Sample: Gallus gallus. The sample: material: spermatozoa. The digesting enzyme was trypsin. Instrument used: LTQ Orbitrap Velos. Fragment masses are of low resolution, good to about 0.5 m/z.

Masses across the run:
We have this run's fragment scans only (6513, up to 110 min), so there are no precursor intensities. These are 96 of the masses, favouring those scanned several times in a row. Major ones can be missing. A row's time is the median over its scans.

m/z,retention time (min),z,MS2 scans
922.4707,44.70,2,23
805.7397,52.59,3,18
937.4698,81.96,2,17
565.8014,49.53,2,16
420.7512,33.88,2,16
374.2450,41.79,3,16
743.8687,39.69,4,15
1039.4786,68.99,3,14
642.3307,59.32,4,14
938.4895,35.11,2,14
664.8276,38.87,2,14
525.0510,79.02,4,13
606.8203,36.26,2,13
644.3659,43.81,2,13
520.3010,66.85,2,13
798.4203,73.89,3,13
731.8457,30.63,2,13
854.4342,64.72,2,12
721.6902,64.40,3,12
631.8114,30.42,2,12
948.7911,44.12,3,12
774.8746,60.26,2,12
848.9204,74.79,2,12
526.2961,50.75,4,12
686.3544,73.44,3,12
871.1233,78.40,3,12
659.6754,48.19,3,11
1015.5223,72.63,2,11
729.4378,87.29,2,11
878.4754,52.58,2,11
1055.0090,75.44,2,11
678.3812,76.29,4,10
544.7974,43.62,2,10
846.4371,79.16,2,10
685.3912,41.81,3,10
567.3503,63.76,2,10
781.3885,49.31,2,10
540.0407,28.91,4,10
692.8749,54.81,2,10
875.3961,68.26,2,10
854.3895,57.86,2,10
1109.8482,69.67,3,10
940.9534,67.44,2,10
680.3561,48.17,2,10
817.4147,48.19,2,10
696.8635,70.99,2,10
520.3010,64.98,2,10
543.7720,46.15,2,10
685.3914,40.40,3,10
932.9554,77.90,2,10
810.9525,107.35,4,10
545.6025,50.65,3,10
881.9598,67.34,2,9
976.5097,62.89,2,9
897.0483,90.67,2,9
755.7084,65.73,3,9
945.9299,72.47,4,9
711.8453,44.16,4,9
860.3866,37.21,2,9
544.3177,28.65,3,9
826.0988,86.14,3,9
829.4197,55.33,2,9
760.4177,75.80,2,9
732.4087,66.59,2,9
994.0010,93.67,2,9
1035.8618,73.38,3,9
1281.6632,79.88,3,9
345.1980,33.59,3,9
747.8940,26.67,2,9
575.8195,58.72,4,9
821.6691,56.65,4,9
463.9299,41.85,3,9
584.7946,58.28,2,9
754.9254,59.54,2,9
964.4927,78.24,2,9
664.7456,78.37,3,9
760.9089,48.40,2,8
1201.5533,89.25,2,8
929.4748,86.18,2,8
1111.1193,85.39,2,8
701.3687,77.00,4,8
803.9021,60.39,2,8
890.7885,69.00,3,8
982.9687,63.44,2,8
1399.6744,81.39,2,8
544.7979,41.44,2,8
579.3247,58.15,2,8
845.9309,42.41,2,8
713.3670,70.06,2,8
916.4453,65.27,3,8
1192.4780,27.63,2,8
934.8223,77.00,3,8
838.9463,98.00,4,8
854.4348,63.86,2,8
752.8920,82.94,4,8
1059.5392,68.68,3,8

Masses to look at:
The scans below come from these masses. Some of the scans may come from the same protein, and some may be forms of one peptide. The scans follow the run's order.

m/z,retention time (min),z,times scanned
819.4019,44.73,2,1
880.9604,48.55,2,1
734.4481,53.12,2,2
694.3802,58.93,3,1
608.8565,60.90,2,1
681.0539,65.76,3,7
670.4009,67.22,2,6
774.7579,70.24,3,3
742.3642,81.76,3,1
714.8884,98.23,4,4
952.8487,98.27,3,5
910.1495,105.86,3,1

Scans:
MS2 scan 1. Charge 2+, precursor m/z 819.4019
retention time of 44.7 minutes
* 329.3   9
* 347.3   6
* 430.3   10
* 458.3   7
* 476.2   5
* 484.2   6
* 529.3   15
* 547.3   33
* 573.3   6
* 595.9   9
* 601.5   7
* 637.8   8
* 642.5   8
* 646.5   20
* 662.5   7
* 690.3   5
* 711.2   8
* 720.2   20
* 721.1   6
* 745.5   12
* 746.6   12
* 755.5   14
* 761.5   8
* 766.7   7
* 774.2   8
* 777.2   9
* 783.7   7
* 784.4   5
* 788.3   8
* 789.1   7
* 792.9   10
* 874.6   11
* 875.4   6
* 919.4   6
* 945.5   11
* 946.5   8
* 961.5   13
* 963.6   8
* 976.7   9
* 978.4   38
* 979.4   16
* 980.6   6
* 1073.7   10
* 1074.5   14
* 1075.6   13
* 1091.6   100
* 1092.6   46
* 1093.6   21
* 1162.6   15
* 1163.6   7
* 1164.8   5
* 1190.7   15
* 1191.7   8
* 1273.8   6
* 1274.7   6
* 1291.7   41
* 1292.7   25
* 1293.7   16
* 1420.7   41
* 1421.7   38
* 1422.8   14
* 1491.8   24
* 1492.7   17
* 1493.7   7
Putative peptide: AGAFTVIC[Carbamidomethyl]RDAEEAK
Confidence in the match: 0.99
Source protein: Aspartate aminotransferase, mitochondrial (GOT2, P00508)
Fragment matches: 329.3 b4-H2O or y3-H2O; 430.3 b5-H2O; 458.3 y4-H2O; 476.2 y4; 529.3 b6-H2O or y5-H2O; 547.3 y5 or b6; 595.9 y10(2+); 642.5 b7-H2O; 646.5 y11(2+) or b12(2+); 662.5 y6; 720.2 y12(2+); 746.6 b14(2+) or y13-H2O(2+); 755.5 y13(2+); 961.5 y8-NH3; 976.7 b9; 978.4 y8; 979.4 y8 iso1; 1073.7 b10-H2O; 1074.5 b10-NH3 or y9-NH3; 1091.6 y9; 1092.6 y9 iso1; 1162.6 b11; 1163.6 b11 iso1; 1190.7 y10; 1191.7 y10 iso1; 1291.7 y11; 1292.7 y11 iso1; 1420.7 b13; 1421.7 b13 iso1; 1491.8 b14; 1492.7 b14 iso1

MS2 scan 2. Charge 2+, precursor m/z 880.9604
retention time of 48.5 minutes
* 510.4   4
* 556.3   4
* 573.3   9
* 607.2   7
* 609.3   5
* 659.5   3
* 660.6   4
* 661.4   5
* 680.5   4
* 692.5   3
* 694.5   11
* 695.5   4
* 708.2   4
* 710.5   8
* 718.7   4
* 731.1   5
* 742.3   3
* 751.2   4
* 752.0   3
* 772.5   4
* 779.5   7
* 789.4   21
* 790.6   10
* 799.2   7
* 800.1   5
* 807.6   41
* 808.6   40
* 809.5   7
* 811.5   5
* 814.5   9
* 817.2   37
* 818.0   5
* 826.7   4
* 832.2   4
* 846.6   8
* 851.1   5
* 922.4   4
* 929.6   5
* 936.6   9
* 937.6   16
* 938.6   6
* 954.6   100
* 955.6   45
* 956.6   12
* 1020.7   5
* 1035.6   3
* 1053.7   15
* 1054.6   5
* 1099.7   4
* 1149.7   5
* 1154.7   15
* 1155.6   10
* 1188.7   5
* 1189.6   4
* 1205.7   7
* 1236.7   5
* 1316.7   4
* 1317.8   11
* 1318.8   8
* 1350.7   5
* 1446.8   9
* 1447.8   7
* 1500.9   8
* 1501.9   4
Putative peptide: KWEYTVPFHQALNK
Confidence in the match: 0.99
Source protein: Sugar phosphate phosphatase (CCDC170, A0A8V0XT60)
Fragment matches: 556.3 y5-NH3; 573.3 y5; 607.2 b4; 680.5 a5; 692.5 y6-H2O; 694.5 b11(2+); 710.5 y6; 779.5 a6; 789.4 b6-H2O; 790.6 b6-H2O iso1; 807.6 b6; 817.2 y13(2+); 936.6 y8-H2O; 937.6 y8-NH3; 938.6 y8-NH3 iso1; 954.6 y8; 955.6 y8 iso1; 1035.6 y9-H2O; 1053.7 y9; 1054.6 y9 iso1; 1154.7 y10; 1155.6 y10 iso1; 1188.7 b9; 1189.6 b9 iso1; 1316.7 b10; 1317.8 y11; 1318.8 y11 iso1; 1446.8 y12; 1447.8 y12 iso1; 1500.9 b12; 1501.9 b12 iso1

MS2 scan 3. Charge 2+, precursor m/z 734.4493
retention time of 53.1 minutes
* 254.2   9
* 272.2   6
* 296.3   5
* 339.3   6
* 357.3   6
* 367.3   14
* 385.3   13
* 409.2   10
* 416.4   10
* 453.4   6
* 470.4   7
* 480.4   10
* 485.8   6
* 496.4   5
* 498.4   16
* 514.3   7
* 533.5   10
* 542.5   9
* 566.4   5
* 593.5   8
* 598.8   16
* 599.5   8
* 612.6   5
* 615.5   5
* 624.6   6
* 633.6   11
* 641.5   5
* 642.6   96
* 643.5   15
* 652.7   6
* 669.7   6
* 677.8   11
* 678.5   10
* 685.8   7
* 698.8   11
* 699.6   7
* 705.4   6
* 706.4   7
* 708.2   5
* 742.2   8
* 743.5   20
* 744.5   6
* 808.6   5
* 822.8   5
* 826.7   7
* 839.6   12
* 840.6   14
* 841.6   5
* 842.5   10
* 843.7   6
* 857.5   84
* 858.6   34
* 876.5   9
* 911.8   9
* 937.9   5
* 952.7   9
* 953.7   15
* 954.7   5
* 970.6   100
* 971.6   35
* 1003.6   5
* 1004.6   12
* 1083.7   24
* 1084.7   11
Putative peptide: IASLILNTPELRK
Confidence in the match: 0.99
Source protein: Aspartate aminotransferase, mitochondrial (GOT2, P00508)
Fragment matches: 254.2 b3-H2O; 272.2 b3; 357.3 a4; 367.3 b4-H2O; 385.3 b4; 416.4 y3; 470.4 a5; 480.4 b5-H2O; 498.4 b5; 542.5 y9(2+); 593.5 b6-H2O; 624.6 y5-H2O; 633.6 y11-H2O(2+); 642.6 y5; 643.5 y5 iso1; 743.5 y6; 744.5 y6 iso1; 808.6 b8-H2O; 826.7 b8; 839.6 y7-H2O; 857.5 y7; 858.6 y7 iso1; 952.7 y8-H2O; 953.7 y8-NH3; 954.7 y8-NH3 iso1; 970.6 y8; 971.6 y8 iso1; 1083.7 y9; 1084.7 y9 iso1

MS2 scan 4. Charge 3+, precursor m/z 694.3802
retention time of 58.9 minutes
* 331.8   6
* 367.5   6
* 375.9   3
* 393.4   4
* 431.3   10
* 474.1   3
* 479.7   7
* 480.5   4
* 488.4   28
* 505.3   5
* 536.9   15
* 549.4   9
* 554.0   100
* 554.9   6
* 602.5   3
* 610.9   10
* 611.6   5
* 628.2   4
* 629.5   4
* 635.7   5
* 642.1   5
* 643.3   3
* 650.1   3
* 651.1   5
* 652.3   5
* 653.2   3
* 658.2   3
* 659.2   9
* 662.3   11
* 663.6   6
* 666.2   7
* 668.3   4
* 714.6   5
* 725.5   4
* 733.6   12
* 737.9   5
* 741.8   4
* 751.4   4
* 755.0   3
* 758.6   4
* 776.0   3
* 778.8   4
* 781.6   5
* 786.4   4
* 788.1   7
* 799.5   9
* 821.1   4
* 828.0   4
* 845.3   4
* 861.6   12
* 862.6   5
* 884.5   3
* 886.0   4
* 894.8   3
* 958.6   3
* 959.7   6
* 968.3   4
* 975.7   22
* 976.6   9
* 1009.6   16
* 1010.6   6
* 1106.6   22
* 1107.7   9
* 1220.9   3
Putative peptide: RIHAALAQNPPIGSFDVFK
Confidence in the match: 0.99
Source protein: Sugar phosphate phosphatase (CCDC170, A0A8V0XT60)
Fragment matches: 393.4 y3; 431.3 b8(2+); 488.4 b9(2+); 505.3 y9(2+); 536.9 b10(2+); 549.4 b5; 554.0 y10(2+); 610.9 y11(2+); 662.3 b6; 733.6 b7; 799.5 y7; 861.6 b8; 862.6 b8 iso1; 975.7 b9; 976.6 b9 iso1; 1009.6 y9; 1010.6 y9 iso1; 1106.6 y10; 1107.7 y10 iso1

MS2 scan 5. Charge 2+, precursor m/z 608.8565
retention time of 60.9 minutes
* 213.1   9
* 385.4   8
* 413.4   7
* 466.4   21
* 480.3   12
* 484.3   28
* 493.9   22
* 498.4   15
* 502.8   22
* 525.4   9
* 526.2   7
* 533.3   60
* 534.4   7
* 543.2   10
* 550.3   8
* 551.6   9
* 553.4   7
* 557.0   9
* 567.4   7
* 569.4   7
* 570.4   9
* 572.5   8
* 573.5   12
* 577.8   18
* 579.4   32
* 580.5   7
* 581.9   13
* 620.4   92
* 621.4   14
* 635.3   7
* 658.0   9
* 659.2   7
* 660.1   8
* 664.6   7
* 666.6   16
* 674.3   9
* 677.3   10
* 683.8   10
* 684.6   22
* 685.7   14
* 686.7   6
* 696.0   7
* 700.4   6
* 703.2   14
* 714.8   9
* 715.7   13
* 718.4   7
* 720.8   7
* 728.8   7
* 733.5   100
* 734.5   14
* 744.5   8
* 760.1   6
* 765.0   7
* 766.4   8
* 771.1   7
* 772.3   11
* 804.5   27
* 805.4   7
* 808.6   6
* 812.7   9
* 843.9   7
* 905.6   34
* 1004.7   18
Putative peptide: LVVTALSPNFR
Confidence in the match: 0.99
Source protein: 15-oxoprostaglandin 13-reductase (ZADH2, A0A8V0X9H6)
Fragment matches: 213.1 b2; 385.4 a4; 413.4 b4; 466.4 b5-H2O; 484.3 b5; 502.8 y9(2+); 533.3 y4; 534.4 y4 iso1; 569.4 a6; 579.4 b6-H2O; 620.4 y5; 621.4 y5 iso1; 666.6 b7-H2O; 684.6 b7; 733.5 y6; 734.5 y6 iso1; 804.5 y7; 805.4 y7 iso1; 905.6 y8; 1004.7 y9

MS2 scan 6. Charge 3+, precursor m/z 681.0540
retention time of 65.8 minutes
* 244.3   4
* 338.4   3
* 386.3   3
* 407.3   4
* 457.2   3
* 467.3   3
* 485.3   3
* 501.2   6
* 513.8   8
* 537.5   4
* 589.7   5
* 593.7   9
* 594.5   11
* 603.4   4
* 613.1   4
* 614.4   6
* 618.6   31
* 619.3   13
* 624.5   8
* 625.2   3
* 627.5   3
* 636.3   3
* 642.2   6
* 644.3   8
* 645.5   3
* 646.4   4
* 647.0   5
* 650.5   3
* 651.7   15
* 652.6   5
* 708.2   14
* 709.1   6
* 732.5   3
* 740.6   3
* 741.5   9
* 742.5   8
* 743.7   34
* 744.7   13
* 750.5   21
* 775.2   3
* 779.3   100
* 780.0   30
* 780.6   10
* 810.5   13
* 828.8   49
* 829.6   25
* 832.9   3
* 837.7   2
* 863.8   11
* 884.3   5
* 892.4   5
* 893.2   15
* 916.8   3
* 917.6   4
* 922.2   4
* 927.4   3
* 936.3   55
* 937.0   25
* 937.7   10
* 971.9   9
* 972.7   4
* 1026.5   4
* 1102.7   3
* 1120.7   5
Putative peptide: VASQVAALDLGFKPGVEAIR
Confidence in the match: 0.99
Source protein: NADH-ubiquinone oxidoreductase 75 kDa subunit, mitochondrial (NDUFS1, A0A8V1AA37)
Fragment matches: 386.3 b4; 467.3 b5-H2O; 485.3 b5; 513.8 b11(2+) or y15-H2O(3+); 537.5 y10(2+); 593.7 y11(2+); 618.6 y18-H2O(3+); 644.3 y6; 645.5 y6 iso1; 651.7 y12(2+); 708.2 y13(2+); 740.6 b8; 741.5 y7; 743.7 y14(2+); 779.3 y15(2+); 828.8 y16(2+); 892.4 y17(2+); 936.3 y18(2+); 971.9 y19(2+)

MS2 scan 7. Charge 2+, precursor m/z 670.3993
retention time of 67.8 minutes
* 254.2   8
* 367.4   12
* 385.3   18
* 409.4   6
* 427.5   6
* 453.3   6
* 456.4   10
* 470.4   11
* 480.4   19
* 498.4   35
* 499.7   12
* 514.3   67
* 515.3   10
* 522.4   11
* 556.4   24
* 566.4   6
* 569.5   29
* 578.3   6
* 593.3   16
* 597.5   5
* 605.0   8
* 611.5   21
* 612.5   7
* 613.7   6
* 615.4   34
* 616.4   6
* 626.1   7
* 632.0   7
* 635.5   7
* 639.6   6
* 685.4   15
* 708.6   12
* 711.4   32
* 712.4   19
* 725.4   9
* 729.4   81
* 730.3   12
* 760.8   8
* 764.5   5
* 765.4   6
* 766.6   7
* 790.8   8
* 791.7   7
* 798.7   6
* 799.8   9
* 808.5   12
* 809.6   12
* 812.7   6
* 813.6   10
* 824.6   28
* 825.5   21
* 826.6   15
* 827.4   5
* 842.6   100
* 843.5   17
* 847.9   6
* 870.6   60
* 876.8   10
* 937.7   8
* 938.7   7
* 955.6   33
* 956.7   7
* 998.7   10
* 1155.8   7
Against scan 3, this peptide measures about 128.10 Da lighter. The peaks in common include that scan's b4, b5 and b8. Shifted by that mass: scan 3's y5 to 514.3 (y4 here), y6 to 615.4 (y5 here), y7 to 729.4 (y6 here), y8 to 842.6 (y7 here), y9 to 955.6 (y8 here).
Putative peptide: IASLILNTPELR
Confidence in the match: 0.99
Source protein: Aspartate aminotransferase, mitochondrial (GOT2, P00508)
Fragment matches: 254.2 b3-H2O; 367.4 b4-H2O; 385.3 b4; 470.4 a5; 480.4 b5-H2O; 498.4 b5; 514.3 y4; 515.3 y4 iso1; 569.5 y10-H2O(2+); 597.5 y5-H2O; 605.0 y11-H2O(2+); 611.5 b6; 612.5 b6 iso1; 615.4 y5; 616.4 y5 iso1; 708.6 b7-NH3; 725.4 b7; 729.4 y6; 730.3 y6 iso1; 798.7 a8; 808.5 b8-H2O; 809.6 b8-NH3; 824.6 y7-H2O; 826.6 b8; 827.4 b8 iso1; 842.6 y7; 843.5 y7 iso1; 937.7 y8-H2O; 955.6 y8; 956.7 y8 iso1; 1155.8 y10

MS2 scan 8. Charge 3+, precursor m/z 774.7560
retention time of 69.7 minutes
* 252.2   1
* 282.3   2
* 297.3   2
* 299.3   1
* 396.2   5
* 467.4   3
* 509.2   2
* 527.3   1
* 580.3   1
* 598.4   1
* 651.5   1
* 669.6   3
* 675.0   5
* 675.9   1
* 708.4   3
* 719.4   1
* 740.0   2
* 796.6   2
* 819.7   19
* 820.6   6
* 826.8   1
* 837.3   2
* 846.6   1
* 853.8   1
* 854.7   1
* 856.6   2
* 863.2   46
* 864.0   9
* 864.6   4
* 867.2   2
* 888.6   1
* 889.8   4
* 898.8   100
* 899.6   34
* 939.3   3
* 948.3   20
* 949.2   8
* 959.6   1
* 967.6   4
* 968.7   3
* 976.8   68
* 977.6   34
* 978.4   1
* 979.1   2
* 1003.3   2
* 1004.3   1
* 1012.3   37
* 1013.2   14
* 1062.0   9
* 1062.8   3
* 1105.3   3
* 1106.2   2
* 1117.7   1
Putative peptide: ISVAGVASSNVGYLAHAIHQVTK
Confidence in the match: 0.99
Source protein: Aspartate aminotransferase, mitochondrial (GOT2, P00508)
Fragment matches: 467.4 y8(2+); 669.6 y12(2+); 819.7 y15(2+); 863.2 y16(2+); 898.8 y17(2+); 948.3 y18(2+); 976.8 y19(2+); 1012.3 y20(2+); 1062.0 y21(2+); 1105.3 y22(2+)

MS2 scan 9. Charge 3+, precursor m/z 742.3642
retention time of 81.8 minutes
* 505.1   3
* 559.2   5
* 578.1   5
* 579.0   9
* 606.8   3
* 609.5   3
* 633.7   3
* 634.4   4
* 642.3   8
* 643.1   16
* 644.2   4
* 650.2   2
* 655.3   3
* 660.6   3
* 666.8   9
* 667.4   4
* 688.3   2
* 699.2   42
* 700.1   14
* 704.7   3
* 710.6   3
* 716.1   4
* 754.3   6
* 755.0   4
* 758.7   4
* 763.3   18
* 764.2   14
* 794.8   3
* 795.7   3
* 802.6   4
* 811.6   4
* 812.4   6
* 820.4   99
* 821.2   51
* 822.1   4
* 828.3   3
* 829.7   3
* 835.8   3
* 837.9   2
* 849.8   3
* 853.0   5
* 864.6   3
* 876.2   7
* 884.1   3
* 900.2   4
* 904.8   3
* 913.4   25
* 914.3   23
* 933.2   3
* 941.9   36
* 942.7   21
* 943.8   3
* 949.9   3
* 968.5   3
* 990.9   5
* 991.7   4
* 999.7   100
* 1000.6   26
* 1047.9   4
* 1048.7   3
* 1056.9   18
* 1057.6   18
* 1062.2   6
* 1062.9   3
Putative peptide: LDDGWNQIQFNLSDFTRR
Confidence in the match: 0.99
Source protein: Cilia- and flagella-associated protein 20 (CFAP20, Q5ZHP3)
Fragment matches: 642.3 y10(2+); 666.8 b11(2+) or y16(3+); 699.2 y11(2+); 763.3 y12(2+) or y6-H2O; 820.4 y13(2+); 913.4 y14(2+); 941.9 y15(2+); 1056.9 y17(2+)

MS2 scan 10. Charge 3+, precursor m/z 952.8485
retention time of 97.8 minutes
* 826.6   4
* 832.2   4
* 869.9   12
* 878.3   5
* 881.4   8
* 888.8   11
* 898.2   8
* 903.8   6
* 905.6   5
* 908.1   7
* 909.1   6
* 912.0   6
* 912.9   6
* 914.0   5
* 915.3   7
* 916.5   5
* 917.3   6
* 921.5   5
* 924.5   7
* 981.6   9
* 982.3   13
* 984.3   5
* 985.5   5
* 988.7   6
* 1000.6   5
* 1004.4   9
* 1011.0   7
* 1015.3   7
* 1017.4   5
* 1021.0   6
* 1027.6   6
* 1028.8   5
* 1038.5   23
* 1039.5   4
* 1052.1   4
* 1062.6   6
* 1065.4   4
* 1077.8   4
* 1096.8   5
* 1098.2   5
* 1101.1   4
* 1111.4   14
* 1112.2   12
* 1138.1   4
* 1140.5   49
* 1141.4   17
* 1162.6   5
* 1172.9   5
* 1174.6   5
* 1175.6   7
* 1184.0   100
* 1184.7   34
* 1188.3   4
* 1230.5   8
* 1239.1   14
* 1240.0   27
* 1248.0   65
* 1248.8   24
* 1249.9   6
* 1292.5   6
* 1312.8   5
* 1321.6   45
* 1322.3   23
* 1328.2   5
Putative peptide: NTFQSGFLSVLYSIGSKPLQIWDKK
Confidence in the match: 0.99
Source protein: Cilia- and flagella-associated protein 20 (CFAP20, Q5ZHP3)
Fragment matches: 881.4 y23(3+); 888.8 y15(2+); 981.6 y17(2+); 982.3 b9; 1027.6 y8; 1038.5 y18(2+); 1111.4 y19(2+); 1140.5 y20(2+); 1184.0 y21(2+); 1248.0 y22(2+); 1321.6 y23(2+)

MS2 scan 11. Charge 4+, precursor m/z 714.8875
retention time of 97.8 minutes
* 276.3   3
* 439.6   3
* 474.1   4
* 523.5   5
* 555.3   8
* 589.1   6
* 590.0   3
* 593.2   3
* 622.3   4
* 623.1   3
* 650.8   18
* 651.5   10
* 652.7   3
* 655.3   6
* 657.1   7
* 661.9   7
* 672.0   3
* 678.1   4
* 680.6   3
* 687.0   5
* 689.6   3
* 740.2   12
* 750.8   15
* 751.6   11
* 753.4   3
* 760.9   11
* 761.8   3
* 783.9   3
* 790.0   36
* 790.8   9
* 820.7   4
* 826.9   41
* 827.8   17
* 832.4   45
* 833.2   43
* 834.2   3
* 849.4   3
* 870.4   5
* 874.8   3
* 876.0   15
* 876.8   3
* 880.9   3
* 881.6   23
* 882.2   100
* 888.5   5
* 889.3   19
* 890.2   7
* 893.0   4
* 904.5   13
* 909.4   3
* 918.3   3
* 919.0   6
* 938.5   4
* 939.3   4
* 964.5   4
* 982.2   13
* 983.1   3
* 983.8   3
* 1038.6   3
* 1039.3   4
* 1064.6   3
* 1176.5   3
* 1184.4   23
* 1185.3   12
Putative peptide: NTFQSGFLSVLYSIGSKPLQIWDKK
Confidence in the match: 0.90
Source protein: Cilia- and flagella-associated protein 20 (CFAP20, Q5ZHP3)
Fragment matches: 650.8 y11(2+); 750.8 y13(2+); 832.4 y14(2+) or y22(3+); 881.6 y23(3+); 888.5 y15(2+); 904.5 b24(3+)

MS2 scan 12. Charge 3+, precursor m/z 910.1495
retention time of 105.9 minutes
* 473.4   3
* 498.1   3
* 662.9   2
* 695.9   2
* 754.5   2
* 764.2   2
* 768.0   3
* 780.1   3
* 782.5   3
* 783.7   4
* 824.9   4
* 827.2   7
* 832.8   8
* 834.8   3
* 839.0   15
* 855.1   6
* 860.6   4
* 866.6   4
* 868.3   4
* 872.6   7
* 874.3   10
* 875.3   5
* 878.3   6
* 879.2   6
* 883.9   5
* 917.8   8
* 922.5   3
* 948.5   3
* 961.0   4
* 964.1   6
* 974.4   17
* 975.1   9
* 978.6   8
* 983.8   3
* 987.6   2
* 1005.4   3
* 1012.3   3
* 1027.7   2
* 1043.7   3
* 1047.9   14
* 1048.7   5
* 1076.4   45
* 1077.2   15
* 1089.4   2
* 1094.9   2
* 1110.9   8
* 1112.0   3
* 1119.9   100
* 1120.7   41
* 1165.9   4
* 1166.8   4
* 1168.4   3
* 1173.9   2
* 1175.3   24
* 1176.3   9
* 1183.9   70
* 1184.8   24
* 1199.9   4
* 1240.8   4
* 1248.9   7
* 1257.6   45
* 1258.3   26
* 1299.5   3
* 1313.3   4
Compared with scan 10, the neutral mass is about 128.10 Da lighter. Moved by the same mass, divided by the ion's charge: that scan's y18(2+) to 974.4 (y17(2+) here), y19(2+) to 1047.9 (y18(2+) here), y20(2+) to 1076.4 (y19(2+) here), y21(2+) to 1119.9 (y20(2+) here), y22(2+) to 1183.9 (y21(2+) here).
Putative peptide: NTFQSGFLSVLYSIGSKPLQIWDK
Confidence in the match: 0.99
Source protein: Cilia- and flagella-associated protein 20 (CFAP20, Q5ZHP3)
Fragment matches: 768.0 y13(2+); 832.8 y22-H2O(3+) or y22-NH3(3+); 874.3 y15(2+); 964.1 b18(2+); 974.4 y17(2+); 1027.7 y8; 1047.9 y18(2+); 1076.4 y19(2+); 1119.9 y20(2+); 1183.9 y21(2+); 1257.6 y22(2+)

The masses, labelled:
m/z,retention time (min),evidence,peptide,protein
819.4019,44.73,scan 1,AGAFTVIC[Carbamidomethyl]RDAEEAK,GOT2
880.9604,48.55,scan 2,KWEYTVPFHQALNK,CCDC170
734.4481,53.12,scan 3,IASLILNTPELRK,GOT2
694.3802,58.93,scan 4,RIHAALAQNPPIGSFDVFK,CCDC170
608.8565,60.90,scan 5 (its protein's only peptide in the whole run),LVVTALSPNFR,ZADH2 (rests on one peptide)
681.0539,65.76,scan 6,VASQVAALDLGFKPGVEAIR,NDUFS1
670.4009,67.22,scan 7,IASLILNTPELR,GOT2
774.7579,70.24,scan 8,ISVAGVASSNVGYLAHAIHQVTK,GOT2
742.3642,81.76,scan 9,LDDGWNQIQFNLSDFTRR,CFAP20
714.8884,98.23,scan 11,NTFQSGFLSVLYSIGSKPLQIWDKK,CFAP20
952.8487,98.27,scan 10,NTFQSGFLSVLYSIGSKPLQIWDKK,CFAP20
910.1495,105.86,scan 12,NTFQSGFLSVLYSIGSKPLQIWDK,CFAP20

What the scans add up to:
- Scans 1, 3, 7 and 8: 4 peptides of Aspartate aminotransferase, mitochondrial (GOT2, P00508). These scans cover residues 281-295, 319-331 and 401-423 of its 423 residues.
- Scans 2 and 4: 2 peptides of Sugar phosphate phosphatase (CCDC170, A0A8V0XT60). These scans cover residues 122-140 and 377-390 of its 440 residues.
- Scans 9, 10, 11 and 12: 3 peptides of Cilia- and flagella-associated protein 20 (CFAP20, Q5ZHP3). These scans cover residues 4-28 and 125-142 of its 193 residues.